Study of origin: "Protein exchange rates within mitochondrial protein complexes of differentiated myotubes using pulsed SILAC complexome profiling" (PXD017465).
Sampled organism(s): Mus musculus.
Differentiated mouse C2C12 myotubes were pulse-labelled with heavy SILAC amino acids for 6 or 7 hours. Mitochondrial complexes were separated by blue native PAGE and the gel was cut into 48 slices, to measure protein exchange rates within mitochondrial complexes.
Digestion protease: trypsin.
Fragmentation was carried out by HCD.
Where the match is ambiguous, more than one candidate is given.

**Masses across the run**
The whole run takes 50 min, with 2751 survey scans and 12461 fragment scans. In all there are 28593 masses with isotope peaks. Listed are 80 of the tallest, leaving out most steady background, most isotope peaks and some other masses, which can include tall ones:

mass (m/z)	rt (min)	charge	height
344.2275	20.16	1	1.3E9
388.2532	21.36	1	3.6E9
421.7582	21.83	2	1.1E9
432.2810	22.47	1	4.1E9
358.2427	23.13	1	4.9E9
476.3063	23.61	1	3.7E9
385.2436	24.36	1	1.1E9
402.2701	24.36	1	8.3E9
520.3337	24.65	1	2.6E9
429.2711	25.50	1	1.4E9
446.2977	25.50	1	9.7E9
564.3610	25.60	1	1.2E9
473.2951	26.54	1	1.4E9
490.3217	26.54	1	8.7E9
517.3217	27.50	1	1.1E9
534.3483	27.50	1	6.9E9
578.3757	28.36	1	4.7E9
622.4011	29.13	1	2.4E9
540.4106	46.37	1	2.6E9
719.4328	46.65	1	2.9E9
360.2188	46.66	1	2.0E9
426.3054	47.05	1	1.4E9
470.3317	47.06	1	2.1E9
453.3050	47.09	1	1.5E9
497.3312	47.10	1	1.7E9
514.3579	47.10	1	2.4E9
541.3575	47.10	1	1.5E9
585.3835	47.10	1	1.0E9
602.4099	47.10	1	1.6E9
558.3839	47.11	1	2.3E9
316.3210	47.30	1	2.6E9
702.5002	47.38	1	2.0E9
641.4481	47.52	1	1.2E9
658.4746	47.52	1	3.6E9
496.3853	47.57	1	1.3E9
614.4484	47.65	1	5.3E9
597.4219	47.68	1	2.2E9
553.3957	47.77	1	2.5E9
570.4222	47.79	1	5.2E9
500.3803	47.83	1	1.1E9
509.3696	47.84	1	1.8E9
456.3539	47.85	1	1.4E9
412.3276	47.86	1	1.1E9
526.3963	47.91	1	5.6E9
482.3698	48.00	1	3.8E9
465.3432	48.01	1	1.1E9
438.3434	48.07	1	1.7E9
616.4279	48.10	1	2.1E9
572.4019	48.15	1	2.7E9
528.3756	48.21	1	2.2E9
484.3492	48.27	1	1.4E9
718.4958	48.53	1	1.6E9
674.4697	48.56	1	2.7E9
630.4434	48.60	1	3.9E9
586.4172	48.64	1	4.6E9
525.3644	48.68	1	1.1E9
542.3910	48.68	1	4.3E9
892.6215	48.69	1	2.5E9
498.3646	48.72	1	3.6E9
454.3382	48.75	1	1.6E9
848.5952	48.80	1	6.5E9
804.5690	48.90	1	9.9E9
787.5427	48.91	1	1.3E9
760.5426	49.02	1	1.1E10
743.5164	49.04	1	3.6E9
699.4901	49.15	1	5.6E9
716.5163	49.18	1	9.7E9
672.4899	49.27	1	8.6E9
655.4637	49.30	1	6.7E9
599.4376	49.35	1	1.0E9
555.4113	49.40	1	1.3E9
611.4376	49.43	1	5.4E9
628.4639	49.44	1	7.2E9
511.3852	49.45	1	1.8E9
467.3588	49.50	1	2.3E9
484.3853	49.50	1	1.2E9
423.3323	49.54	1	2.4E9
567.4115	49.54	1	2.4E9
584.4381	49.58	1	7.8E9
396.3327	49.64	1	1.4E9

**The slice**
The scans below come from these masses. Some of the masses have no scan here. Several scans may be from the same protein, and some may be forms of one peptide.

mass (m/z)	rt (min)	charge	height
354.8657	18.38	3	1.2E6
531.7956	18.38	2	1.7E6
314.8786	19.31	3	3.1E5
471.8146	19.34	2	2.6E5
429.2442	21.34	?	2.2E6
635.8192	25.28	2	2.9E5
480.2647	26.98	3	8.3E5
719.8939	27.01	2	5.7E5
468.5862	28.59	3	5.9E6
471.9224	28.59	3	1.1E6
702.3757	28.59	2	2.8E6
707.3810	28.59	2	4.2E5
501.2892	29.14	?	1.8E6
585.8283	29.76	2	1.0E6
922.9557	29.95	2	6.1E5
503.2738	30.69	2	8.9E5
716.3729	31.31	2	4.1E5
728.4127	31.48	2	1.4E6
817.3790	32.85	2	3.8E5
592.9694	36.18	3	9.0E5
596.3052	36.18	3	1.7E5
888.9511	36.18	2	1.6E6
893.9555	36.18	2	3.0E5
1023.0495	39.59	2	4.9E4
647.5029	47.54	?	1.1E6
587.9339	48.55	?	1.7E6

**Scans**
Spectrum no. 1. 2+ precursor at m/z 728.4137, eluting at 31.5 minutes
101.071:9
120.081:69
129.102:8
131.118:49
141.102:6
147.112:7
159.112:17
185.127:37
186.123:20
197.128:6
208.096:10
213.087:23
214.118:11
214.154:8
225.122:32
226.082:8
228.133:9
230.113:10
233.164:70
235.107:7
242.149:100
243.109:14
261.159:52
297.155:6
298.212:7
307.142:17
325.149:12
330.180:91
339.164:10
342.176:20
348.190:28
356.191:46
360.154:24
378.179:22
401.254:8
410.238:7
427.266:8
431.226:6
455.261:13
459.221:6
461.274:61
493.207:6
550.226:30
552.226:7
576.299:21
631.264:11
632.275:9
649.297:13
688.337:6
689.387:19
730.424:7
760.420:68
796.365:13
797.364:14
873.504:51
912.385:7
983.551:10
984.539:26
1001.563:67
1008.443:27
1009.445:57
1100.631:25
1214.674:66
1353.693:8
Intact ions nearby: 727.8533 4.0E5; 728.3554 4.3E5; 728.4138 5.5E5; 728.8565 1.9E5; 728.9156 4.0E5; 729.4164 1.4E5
Annotated peaks: y1 +R(+10) = 185.127 | y2 +L = 298.212 | y3 +Y = 461.274 | y4 +D = 576.299 | y5 +L = 689.387 | y6 +A = 760.420 | y7 +I = 873.504 | y8 +Q = 1001.563 | y9 +V = 1100.631 | y10 +N = 1214.674 | b2 +LQ = 242.149 | b3 +N = 356.191 | b4 +V = 455.261 | y8-H2O = 983.551 | y8-NH3 = 984.539 | b2-NH3 = 225.122 | b3-NH3 = 339.164 | a2 = 214.154 | a4 = 427.266 | int NV-CO = 186.123 | int NV = 214.118 | int VQ = 228.133 | int QN = 243.109 | int QNV = 342.176 | immonium Q = 101.071
Match: LQNVQIALDYLR(+10) (confidence 0.99)
From: Plectin (Plec, Q9QXS1)

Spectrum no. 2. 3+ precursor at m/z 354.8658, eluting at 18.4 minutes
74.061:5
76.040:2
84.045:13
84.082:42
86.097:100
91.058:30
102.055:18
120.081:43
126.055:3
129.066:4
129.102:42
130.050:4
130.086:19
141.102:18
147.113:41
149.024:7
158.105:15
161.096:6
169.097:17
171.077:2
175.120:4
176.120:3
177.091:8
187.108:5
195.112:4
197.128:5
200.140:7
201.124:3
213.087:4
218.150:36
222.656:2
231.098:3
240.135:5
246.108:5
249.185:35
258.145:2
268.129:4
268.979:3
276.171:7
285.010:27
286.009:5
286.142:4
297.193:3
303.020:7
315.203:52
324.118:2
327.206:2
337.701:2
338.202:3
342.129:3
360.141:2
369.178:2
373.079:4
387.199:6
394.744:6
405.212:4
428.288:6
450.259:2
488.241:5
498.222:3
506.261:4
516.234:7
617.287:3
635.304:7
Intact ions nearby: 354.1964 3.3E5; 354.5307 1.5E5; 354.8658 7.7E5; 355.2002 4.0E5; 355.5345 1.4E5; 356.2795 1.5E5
Annotated peaks: y1 +K = 147.113 | y1++ = 74.061 | y2 +A = 218.150 | y3 +P = 315.203 | y3++ = 158.105 | y4 +L = 428.288 | b2 +FK = 276.171 | b3 +E = 405.212 | b4 +T = 506.261 | b5 +E = 635.304 | y1-H2O = 129.102 | y1-NH3 = 130.086 | y2-H2O = 200.140 | y2-NH3 = 201.124 | y3-H2O = 297.193 | b3-H2O = 387.199 | int PA-CO = 141.102 | int PA = 169.097 | int ET-H2O = 213.087 | int ET = 231.098 | int KE-H2O = 240.135 | int KE = 258.145 | int ETE-H2O = 342.129 | int ETE = 360.141 | immonium E-H2O = 84.045 | immonium K-NH3 = 84.082 | immonium L/I = 86.097 | immonium E = 102.055 | immonium F = 120.081
Match: FKETELPAK (confidence 0.99)
From: Plectin (Plec, Q9QXS1)

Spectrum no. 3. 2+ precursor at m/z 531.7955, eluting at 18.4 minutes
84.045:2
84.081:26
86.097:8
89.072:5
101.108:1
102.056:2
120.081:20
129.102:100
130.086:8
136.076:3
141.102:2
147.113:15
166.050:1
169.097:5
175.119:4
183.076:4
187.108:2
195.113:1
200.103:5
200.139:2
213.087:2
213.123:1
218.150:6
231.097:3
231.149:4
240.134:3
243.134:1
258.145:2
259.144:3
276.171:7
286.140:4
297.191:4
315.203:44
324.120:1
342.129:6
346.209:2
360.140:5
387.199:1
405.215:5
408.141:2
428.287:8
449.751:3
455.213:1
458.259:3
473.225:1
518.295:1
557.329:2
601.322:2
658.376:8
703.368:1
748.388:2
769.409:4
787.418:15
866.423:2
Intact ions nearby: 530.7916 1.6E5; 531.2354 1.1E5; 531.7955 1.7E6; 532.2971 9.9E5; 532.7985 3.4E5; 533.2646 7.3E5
Same neutral mass as scan 2, in a different charge state and at about the same time. Recurring here: scan 2's b2, b3, y1, y2, y3 and y4.
Annotated peaks: y1 +K = 147.113 | y2 +A = 218.150 | y3 +P = 315.203 | y4 +L = 428.287 | y5 +E = 557.329 | y6 +T = 658.376 | y7 +E = 787.418 | y8++ +K = 458.259 | b2 +FK = 276.171 | b3 +E = 405.215 | b6 +TEL = 748.388 | y1-H2O = 129.102 | y1-NH3 = 130.086 | y2-H2O = 200.139 | y3-H2O = 297.191 | y7-H2O = 769.409 | y8-NH3++ = 449.751 | b2-NH3 = 259.144 | b3-H2O = 387.199 | int PA-CO = 141.102 | int PA = 169.097 | int ET-H2O = 213.087 | int ET = 231.097 | int KE-H2O = 240.134 | int EL = 243.134 | int KE = 258.145 | int ETE-H2O = 342.129 | int ETE = 360.140 | int ETEL = 473.225 | immonium E-H2O = 84.045 | immonium K-NH3 = 84.081 | immonium L/I = 86.097 | immonium K = 101.108 | immonium E = 102.056 | immonium F = 120.081
Match: FKETELPAK (confidence 0.99)
From: Plectin (Plec, Q9QXS1)

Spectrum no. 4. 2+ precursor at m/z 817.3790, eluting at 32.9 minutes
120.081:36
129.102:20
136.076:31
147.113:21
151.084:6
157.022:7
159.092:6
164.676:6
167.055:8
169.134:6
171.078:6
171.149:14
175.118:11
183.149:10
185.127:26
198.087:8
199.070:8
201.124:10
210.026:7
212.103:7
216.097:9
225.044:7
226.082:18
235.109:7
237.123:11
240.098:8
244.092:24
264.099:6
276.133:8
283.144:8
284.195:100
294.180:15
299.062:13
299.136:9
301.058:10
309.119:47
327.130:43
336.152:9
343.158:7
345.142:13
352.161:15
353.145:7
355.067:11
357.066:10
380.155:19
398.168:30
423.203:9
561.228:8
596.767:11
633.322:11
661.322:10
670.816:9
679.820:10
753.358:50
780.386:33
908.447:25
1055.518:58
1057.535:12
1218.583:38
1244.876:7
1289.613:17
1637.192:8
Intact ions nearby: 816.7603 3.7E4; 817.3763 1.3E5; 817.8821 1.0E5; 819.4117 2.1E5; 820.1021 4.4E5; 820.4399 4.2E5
Annotated peaks: y1 +R(+10) = 185.127 | y2 +V = 284.195 | y5 +FSD = 633.322 | y6 +F = 780.386 | y7 +Q = 908.447 | y8 +F = 1055.518 | y9 +Y = 1218.583 | y10 +A = 1289.613 | b2 +EN = 244.092 | b3 +T = 345.142 | b2-H2O = 226.082 | b3-H2O = 327.130 | b4-H2O = 398.168 | b5-H2O = 561.228 | a2 = 216.097 | int AY = 235.109 | int FQ = 276.133 | int FQF = 423.203 | immonium F = 120.081 | immonium Y = 136.076
Match: ENTAYFQFFSDVR(+10) (confidence 0.99)
From: Plectin (Plec, Q9QXS1)

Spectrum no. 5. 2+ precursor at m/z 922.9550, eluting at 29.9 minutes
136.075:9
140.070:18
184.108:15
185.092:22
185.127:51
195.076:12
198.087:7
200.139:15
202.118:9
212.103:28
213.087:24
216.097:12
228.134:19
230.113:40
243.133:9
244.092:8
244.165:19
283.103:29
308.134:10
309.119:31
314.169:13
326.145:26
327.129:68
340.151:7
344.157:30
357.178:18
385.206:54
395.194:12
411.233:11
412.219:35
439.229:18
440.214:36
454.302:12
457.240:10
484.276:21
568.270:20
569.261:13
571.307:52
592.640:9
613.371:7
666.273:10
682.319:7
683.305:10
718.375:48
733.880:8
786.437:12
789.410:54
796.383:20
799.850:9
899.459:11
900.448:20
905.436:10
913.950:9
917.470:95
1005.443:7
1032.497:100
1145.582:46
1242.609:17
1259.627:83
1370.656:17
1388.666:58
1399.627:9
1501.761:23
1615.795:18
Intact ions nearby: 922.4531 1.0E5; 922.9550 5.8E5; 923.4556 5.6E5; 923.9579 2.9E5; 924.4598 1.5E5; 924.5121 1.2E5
Annotated peaks: y1 +R(+10) = 185.127 | y2 +E = 314.169 | y3 +A = 385.206 | y4 +V = 484.276 | y5 +S = 571.307 | y6 +F = 718.375 | y7 +A = 789.410 | y8 +Q = 917.470 | y9 +D = 1032.497 | y10 +L = 1145.582 | y11 +N = 1259.627 | y12 +E = 1388.666 | y13 +L = 1501.761 | y14 +N = 1615.795 | b2 +QT = 230.113 | b3 +N = 344.157 | b4 +L = 457.240 | y8-H2O = 899.459 | y8-NH3 = 900.448 | y11-NH3 = 1242.609 | y12-H2O = 1370.656 | b2-H2O = 212.103 | b2-NH3 = 213.087 | b3-H2O = 326.145 | b3-NH3 = 327.129 | b4-H2O = 439.229 | b4-NH3 = 440.214 | b5-H2O = 568.270 | b5-NH3 = 569.261 | b6-H2O = 682.319 | b6-NH3 = 683.305 | b7-NH3 = 796.383 | a2 = 202.118 | precursor-H2O++ = 913.950 | int TN-H2O = 198.087 | int NL-CO = 200.139 | int TN = 216.097 | int NL = 228.134 | int LE = 243.133 | int EN = 244.092 | int NLE = 357.178
Match: QTNLENLDQAFSVAER(+10) (confidence 0.99)
From: Plectin (Plec, Q9QXS1)

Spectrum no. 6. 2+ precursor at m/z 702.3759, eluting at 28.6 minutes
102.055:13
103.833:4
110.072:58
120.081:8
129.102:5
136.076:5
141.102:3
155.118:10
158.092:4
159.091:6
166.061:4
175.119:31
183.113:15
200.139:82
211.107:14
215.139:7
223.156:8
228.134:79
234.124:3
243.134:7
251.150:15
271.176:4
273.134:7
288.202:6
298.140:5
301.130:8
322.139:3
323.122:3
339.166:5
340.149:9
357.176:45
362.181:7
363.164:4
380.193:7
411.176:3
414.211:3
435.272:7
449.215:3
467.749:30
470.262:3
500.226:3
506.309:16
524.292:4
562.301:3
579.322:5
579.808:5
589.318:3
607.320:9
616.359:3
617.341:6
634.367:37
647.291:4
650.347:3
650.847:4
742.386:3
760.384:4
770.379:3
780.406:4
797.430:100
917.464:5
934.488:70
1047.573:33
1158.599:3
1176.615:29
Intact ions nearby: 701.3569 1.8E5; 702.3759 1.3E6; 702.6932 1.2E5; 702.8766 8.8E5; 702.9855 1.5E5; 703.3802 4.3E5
Annotated peaks: y1 +R = 175.119 | y2 +L = 288.202 | y3 +F = 435.272 | y4 +A = 506.309 | y5 +Q = 634.367 | y6 +Y = 797.430 | y7 +H = 934.488 | y7++ = 467.749 | y8 +L = 1047.573 | y8++ = 524.292 | y9 +E = 1176.615 | b2 +NL = 228.134 | b3 +E = 357.176 | b4 +L = 470.262 | b5 +H = 607.320 | b6 +Y = 770.379 | y1-NH3 = 158.092 | y2-NH3 = 271.176 | y5-NH3 = 617.341 | y6-NH3 = 780.406 | y7-NH3 = 917.464 | y9-H2O = 1158.599 | y9-H2O++ = 579.808 | b2-NH3 = 211.107 | b3-H2O = 339.166 | b3-NH3 = 340.149 | a2 = 200.139 | a5 = 579.322 | a6 = 742.386 | int LE-CO = 215.139 | int LH-CO = 223.156 | int LE = 243.134 | int LH = 251.150 | int HY-CO = 273.134 | int HY = 301.130 | int ELH-H2O = 362.181 | int YQA = 363.164 | int ELH = 380.193 | int LHY = 414.211 | int HYQA = 500.226 | immonium E = 102.055 | immonium H = 110.072 | immonium F = 120.081 | immonium Y = 136.076
Match: NLELHYQAFLR (confidence 0.99)
From: Plectin (Plec, Q9QXS1)

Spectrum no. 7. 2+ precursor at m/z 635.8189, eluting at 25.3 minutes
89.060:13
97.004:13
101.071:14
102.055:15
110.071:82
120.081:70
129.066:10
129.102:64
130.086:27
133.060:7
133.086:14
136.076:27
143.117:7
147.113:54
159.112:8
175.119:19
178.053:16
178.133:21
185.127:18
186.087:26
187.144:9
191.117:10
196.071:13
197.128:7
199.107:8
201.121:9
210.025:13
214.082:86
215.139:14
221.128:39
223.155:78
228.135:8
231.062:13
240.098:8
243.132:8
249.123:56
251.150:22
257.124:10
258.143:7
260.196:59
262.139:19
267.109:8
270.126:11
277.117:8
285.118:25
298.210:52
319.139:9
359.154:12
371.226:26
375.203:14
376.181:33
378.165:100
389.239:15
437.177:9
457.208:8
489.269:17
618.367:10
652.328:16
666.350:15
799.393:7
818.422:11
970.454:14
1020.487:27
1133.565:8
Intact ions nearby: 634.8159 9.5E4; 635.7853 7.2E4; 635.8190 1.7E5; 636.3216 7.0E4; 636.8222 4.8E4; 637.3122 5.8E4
Annotated peaks: y1 +R(+10) = 185.127 | y2 +L = 298.210 | y6 = 818.422 | y8 +SD = 1020.487 | y9 +I = 1133.565 | b2 +HI = 251.150 | a2 = 223.155 | immonium E = 102.055 | immonium H = 110.071 | immonium Y = 136.076
Match: HISDLYEDLR(+10) (confidence 0.60); else other (confidence 0.40)
From: Plectin (Plec, Q9QXS1), if the peptide is right

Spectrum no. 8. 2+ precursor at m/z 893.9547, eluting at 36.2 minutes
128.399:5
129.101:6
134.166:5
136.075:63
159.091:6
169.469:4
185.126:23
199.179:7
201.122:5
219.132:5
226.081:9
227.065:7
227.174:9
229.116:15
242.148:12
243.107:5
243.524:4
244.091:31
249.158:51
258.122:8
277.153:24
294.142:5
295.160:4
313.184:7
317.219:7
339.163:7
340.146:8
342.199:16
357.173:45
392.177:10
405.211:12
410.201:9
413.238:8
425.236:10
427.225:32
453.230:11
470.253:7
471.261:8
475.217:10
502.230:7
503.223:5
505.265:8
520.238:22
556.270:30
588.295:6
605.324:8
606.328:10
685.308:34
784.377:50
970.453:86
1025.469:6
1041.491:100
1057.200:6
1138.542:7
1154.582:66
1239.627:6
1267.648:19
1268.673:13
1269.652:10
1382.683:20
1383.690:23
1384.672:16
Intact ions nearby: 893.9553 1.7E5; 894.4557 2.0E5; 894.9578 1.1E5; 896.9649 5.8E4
Annotated peaks: y1 +R(+10) = 185.126 | y2 +Q = 313.184 | y3 +N = 427.225 | y4 +E = 556.270 | y5 +E = 685.308 | y6 +V = 784.377 | y7 +W = 970.453 | y8 +A = 1041.491 | y9 +L = 1154.582 | y10 +L = 1267.648 | y11 +D = 1382.683 | b2 +YL = 277.153 | b3 +Q = 405.211 | b4 +D = 520.238 | y3-NH3 = 410.201 | b4-H2O = 502.230 | a2 = 249.158 | int LL-CO = 199.179 | int DL-CO = 201.122 | int LL = 227.174 | int DL = 229.116 | int LQ = 242.148 | int NQ = 243.107 | int QD = 244.091 | int AW = 258.122 | int DLL = 342.199 | int LQD = 357.173 | int DLLA = 413.238 | immonium Y = 136.075 | immonium W = 159.091 | y11 M+1 = 1383.690
Match: YLQDLLAWVEENQR(+10) (confidence 0.99)
From: Plectin (Plec, Q9QXS1)

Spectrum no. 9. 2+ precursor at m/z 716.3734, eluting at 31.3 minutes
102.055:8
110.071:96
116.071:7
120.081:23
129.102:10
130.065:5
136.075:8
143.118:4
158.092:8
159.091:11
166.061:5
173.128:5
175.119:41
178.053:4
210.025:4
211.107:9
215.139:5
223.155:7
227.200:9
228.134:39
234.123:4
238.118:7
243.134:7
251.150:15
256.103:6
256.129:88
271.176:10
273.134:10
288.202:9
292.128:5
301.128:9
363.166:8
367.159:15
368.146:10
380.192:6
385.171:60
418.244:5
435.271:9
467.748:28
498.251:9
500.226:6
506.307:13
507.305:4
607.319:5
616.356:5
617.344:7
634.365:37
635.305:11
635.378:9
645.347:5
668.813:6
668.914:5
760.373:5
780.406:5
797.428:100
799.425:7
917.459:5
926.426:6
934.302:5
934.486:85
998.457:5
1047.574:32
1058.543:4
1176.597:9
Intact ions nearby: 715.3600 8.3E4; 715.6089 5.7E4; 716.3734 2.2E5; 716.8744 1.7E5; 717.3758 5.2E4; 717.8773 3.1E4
Against scan 6, the neutral mass is about 27.99 Da heavier. Recurring here: that scan's y2, y3, y4, y5, y6, y7, y7++ and y8. Shifted by that mass: that scan's b2 to 256.129, b3 to 385.171, b4 to 498.251.
Annotated peaks: y1 +R = 175.119 | y2 +L = 288.202 | y3 +F = 435.271 | y4 +A = 506.307 | y5 +Q = 634.365 | y6 +Y = 797.428 | y7 +H = 934.486 | y7++ = 467.748 | y8 +L = 1047.574 | y10++ +LE = 645.347 | b2 +(fo)-NL = 256.129 | b3 +E = 385.171 | b4 +L = 498.251 | b7 +HYQ = 926.426 | y1-NH3 = 158.092 | y2-NH3 = 271.176 | y3-NH3 = 418.244 | y5-NH3 = 617.344 | y6-NH3 = 780.406 | y7-NH3 = 917.459 | b2-H2O = 238.118 | b3-H2O = 367.159 | b3-NH3 = 368.146 | a2 = 228.134 | int LE-CO = 215.139 | int LH-CO = 223.155 | int LE = 243.134 | int LH = 251.150 | int HY-CO = 273.134 | int YQ = 292.128 | int HY = 301.128 | int YQA = 363.166 | int ELH = 380.192 | int HYQA = 500.226 | immonium E = 102.055 | immonium H = 110.071 | immonium F = 120.081 | immonium Y = 136.075
Match: (fo)-NLELHYQAFLR (confidence 0.90)
From: Plectin (Plec, Q9QXS1)

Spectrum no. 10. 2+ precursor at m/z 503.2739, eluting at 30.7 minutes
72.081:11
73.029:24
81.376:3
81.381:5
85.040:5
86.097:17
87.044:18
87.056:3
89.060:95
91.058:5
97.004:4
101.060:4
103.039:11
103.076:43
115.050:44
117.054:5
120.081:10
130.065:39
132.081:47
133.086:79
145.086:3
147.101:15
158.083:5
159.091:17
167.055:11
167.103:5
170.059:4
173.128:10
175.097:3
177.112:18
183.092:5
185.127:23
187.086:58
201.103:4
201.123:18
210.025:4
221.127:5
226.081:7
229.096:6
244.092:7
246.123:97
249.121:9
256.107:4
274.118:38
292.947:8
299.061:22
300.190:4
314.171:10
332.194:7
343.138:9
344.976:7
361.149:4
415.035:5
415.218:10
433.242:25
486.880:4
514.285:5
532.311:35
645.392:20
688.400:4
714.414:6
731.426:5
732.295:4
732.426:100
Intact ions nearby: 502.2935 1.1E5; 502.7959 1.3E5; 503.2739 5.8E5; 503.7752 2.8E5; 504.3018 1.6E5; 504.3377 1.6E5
Annotated peaks: y1 +R(+10) = 185.127 | y2 +F = 332.194 | y3 +T = 433.242 | y4 +V = 532.311 | y5 +L = 645.392 | y6 +S = 732.426 | b2 +SW = 274.118 | b3 +S = 361.149 | y6-H2O = 714.414 | b2-H2O = 256.107 | b3-H2O = 343.138 | a2 = 246.123 | int SLV = 300.190 | immonium V = 72.081 | immonium L/I = 86.097 | immonium F = 120.081 | immonium W = 159.091
Match: SWSLVTFR(+10) (confidence 0.99)
From: Plectin (Plec, Q9QXS1)

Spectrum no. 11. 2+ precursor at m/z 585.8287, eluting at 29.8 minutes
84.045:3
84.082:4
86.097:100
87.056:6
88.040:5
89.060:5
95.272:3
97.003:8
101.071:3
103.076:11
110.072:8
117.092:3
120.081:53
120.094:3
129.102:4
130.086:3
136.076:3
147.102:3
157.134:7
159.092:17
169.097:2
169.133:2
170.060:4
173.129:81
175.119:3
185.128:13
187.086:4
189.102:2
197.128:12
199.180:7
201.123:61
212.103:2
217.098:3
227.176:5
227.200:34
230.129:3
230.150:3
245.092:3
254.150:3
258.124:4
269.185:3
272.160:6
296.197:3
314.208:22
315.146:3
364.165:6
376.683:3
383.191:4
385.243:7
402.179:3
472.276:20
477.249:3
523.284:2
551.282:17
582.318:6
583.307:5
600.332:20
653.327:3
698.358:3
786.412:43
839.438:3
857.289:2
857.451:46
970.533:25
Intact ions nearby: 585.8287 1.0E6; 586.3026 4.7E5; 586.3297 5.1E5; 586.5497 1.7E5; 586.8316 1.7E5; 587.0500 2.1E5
Annotated peaks: y1 +R(+10) = 185.128 | y2 +S = 272.160 | y4 +SL = 472.276 | y5 +Q = 600.332 | y7 +AW = 857.451 | y8 +L = 970.533 | b2 +SL = 201.123 | b3 +L = 314.208 | b4 +A = 385.243 | b7 +WQS = 786.412 | y2-H2O = 254.150 | y5-H2O = 582.318 | y5-NH3 = 583.307 | y7-H2O = 839.438 | b3-H2O = 296.197 | a2 = 173.129 | int LL-CO = 199.180 | int LL = 227.176 | int AW-CO = 230.129 | int AW = 258.124 | int WQ = 315.146 | int WQS = 402.179 | immonium Q-NH3 = 84.045 | immonium L/I = 86.097 | immonium Q = 101.071 | immonium W = 159.092
Match: SLLAWQSLSR(+10) (confidence 0.99)
From: Plectin (Plec, Q9QXS1)

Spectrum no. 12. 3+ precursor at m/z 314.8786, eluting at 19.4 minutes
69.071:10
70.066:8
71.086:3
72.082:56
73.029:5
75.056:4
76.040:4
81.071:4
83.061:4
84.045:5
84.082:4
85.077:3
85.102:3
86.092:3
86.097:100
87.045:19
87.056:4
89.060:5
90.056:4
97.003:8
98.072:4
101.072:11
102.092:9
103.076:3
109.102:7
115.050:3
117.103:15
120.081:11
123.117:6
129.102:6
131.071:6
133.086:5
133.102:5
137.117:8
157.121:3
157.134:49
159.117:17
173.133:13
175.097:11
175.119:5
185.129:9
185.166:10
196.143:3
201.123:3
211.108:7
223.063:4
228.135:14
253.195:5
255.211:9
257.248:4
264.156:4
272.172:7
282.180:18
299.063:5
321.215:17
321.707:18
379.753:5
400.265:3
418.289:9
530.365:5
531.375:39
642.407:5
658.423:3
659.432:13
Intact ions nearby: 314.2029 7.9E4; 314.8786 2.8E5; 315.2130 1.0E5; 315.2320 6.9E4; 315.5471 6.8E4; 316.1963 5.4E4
Annotated peaks: y2 +PR(+10) = 282.180 | y3 +K(+8) = 418.289 | y4 +L = 531.375 | y5 +Q = 659.432 | b2 +AI = 185.129 | b7++ = 379.753 | y5-NH3 = 642.407 | y5-NH3++ = 321.707 | a2 = 157.134 | int VQ = 228.135 | immonium P = 70.066 | immonium V = 72.082 | immonium Q-NH3 = 84.045 | immonium L/I = 86.097 | immonium Q = 101.072
Match: AIVQLK(+8)PR(+10) (confidence 0.99)
From: Plectin (Plec, Q9QXS1)

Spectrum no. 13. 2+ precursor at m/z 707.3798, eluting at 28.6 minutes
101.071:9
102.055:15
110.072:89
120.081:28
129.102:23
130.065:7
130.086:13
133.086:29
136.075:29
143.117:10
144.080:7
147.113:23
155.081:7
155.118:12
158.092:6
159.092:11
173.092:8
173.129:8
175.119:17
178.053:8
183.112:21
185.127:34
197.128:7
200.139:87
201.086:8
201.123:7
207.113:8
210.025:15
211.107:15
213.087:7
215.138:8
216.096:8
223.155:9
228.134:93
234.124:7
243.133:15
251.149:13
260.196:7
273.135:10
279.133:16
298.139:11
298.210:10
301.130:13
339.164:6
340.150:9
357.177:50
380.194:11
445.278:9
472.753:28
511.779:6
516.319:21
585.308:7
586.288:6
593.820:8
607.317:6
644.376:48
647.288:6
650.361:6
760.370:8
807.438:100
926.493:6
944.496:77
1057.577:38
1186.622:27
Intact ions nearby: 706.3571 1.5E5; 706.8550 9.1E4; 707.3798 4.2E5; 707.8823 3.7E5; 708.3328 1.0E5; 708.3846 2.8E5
Against scan 6, this peptide measures about 10.01 Da heavier. Recurring here: scan 6's b2, b3 and b5. Moved by the same mass: that scan's y1 to 185.127, y2 to 298.210, y3 to 445.278, y4 to 516.319, y5 to 644.376.
Annotated peaks: y1 +R(+10) = 185.127 | y2 +L = 298.210 | y3 +F = 445.278 | y4 +A = 516.319 | y5 +Q = 644.376 | y6 +Y = 807.438 | y7 +H = 944.496 | y7++ = 472.753 | y8 +L = 1057.577 | y9 +E = 1186.622 | y9++ = 593.820 | y10++ +L = 650.361 | b2 +NL = 228.134 | b3 +E = 357.177 | b5 +LH = 607.317 | y9-NH3++ = 585.308 | b2-NH3 = 211.107 | b3-H2O = 339.164 | b3-NH3 = 340.150 | a2 = 200.139 | int LE-CO = 215.138 | int LH-CO = 223.155 | int LE = 243.133 | int LH = 251.149 | int HY-CO = 273.135 | int HY = 301.130 | int ELH = 380.194 | immonium Q = 101.071 | immonium E = 102.055 | immonium H = 110.072 | immonium F = 120.081 | immonium Y = 136.075
Match: NLELHYQAFLR(+10) (confidence 0.99)
From: Plectin (Plec, Q9QXS1)

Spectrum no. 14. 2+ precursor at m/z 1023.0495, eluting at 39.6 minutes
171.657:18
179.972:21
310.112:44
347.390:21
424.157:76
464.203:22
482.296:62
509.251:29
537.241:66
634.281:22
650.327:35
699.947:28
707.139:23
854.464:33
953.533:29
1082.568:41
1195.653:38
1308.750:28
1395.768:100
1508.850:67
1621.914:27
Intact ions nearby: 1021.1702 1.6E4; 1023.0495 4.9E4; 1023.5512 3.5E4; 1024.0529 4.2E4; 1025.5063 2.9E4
Annotated peaks: y4 = 482.296 | y8 = 854.464 | y9 +V = 953.533 | y10 +E = 1082.568 | y11 +L = 1195.653 | y12 +L = 1308.750 | y13 +S = 1395.768 | y14 +I = 1508.850 | y15 +L = 1621.914 | b3 +DGH = 310.112 | b4 +N = 424.157 | b5 +L = 537.241 | b6 +I = 650.327
Match: DGHNLISLLEVLSGDSLPR(+10) (confidence 0.99)
From: Plectin (Plec, Q9QXS1)

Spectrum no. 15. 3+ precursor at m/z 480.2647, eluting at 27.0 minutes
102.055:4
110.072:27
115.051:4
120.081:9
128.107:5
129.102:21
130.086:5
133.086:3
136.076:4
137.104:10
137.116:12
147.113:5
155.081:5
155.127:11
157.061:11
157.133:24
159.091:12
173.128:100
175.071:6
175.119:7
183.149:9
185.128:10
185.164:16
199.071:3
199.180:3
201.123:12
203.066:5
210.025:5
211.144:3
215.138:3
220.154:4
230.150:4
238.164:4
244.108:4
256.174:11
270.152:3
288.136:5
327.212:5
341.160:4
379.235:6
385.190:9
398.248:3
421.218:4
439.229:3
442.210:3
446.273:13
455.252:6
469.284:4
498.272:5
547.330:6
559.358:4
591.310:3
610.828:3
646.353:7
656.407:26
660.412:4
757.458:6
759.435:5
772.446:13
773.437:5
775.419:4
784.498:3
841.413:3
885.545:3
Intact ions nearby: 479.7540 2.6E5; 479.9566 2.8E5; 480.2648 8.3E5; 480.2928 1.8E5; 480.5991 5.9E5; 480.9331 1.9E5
Annotated peaks: y1 +K(+8) = 155.127 | y2 +T = 256.174 | y3 +A = 327.212 | y4 +A = 398.248 | y5 +A = 469.284 | y8 +GFV = 772.446 | y9++ +H = 455.252 | b2 +SL = 201.123 | y1-H2O = 137.116 | y2-H2O = 238.164 | y12-H2O++ = 610.828 | a2 = 173.128 | immonium E = 102.055 | immonium H = 110.072 | immonium F = 120.081
Match: SLESLHGFVAAATK(+8) (confidence 0.99)
From: Plectin (Plec, Q9QXS1)

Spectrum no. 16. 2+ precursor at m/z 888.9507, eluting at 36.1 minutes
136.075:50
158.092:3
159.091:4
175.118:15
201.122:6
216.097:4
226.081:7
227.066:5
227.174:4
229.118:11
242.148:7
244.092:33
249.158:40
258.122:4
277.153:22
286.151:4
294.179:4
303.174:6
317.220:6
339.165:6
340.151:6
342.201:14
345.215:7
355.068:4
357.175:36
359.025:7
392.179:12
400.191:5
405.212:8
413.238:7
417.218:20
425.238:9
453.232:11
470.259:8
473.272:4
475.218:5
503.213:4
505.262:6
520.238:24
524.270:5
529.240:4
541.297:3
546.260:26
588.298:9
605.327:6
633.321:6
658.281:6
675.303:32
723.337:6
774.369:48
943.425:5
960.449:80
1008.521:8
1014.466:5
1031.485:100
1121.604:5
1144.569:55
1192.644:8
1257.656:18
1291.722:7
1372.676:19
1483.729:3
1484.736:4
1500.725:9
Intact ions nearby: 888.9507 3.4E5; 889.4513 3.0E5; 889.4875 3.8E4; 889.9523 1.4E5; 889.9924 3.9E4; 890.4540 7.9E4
Compared with scan 8, this peptide measures about 10.01 Da lighter. The peaks in common include scan 8's b2, b3 and b4. Moved by the same mass: scan 8's y1 to 175.118, y2 to 303.174, y3 to 417.218, y4 to 546.260, y5 to 675.303.
Annotated peaks: y1 +R = 175.118 | y2 +Q = 303.174 | y3 +N = 417.218 | y4 +E = 546.260 | y5 +E = 675.303 | y6 +V = 774.369 | y7 +W = 960.449 | y8 +A = 1031.485 | y9 +L = 1144.569 | y10 +L = 1257.656 | y11 +D = 1372.676 | y12 +Q = 1500.725 | b2 +YL = 277.153 | b3 +Q = 405.212 | b4 +D = 520.238 | b5 +L = 633.321 | y1-NH3 = 158.092 | y2-NH3 = 286.151 | y3-NH3 = 400.191 | y4-NH3 = 529.240 | y5-NH3 = 658.281 | y7-NH3 = 943.425 | y8-NH3 = 1014.466 | b4-NH3 = 503.213 | a2 = 249.158 | a5 = 605.327 | int DL-CO = 201.122 | int QD-CO = 216.097 | int LL = 227.174 | int DL = 229.118 | int LQ = 242.148 | int QD = 244.092 | int AW = 258.122 | int DLL = 342.201 | int LQD = 357.175 | int DLLA = 413.238 | int LQDL = 470.259 | immonium Y = 136.075 | immonium W = 159.091
Match: YLQDLLAWVEENQR (confidence 0.99)
From: Plectin (Plec, Q9QXS1)

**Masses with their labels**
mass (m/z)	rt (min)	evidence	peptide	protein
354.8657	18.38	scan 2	FKETELPAK	Plec
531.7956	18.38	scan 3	FKETELPAK	Plec
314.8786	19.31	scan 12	AIVQLK(+8)PR(+10)	Plec
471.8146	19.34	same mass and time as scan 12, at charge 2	AIVQLK(+8)PR(+10)	Plec
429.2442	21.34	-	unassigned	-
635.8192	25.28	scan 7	HISDLYEDLR(+10) (uncertain)	Plec, if the peptide is right
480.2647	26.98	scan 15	SLESLHGFVAAATK(+8)	Plec
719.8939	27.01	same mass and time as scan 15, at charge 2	SLESLHGFVAAATK(+8)	Plec
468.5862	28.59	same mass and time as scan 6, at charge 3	NLELHYQAFLR	Plec
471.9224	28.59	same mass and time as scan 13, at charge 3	NLELHYQAFLR(+10)	Plec
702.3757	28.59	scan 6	NLELHYQAFLR	Plec
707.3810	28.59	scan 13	NLELHYQAFLR(+10)	Plec
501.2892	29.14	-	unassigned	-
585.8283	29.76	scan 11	SLLAWQSLSR(+10)	Plec
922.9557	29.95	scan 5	QTNLENLDQAFSVAER(+10)	Plec
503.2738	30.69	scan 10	SWSLVTFR(+10)	Plec
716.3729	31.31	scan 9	(fo)-NLELHYQAFLR	Plec
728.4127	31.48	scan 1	LQNVQIALDYLR(+10)	Plec
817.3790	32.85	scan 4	ENTAYFQFFSDVR(+10)	Plec
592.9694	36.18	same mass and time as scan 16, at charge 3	YLQDLLAWVEENQR	Plec
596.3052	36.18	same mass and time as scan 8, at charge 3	YLQDLLAWVEENQR(+10)	Plec
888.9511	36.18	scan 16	YLQDLLAWVEENQR	Plec
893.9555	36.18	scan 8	YLQDLLAWVEENQR(+10)	Plec
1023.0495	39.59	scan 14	DGHNLISLLEVLSGDSLPR(+10)	Plec
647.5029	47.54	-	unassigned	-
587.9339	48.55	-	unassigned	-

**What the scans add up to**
- Scans 1, 2, 3, 4, 5, 6, 8, 9, 10, 11, 12, 13, 14, 15 and 16: 11 peptides of Plectin (Plec, Q9QXS1). These scans cover residues 220-238, 248-259, 361-376, 472-480, 669-682, 759-772, 865-877, 935-942, 1037-1046, 1053-1060 and 1073-1083 of its 4691 residues. Scan 7 may belong here too.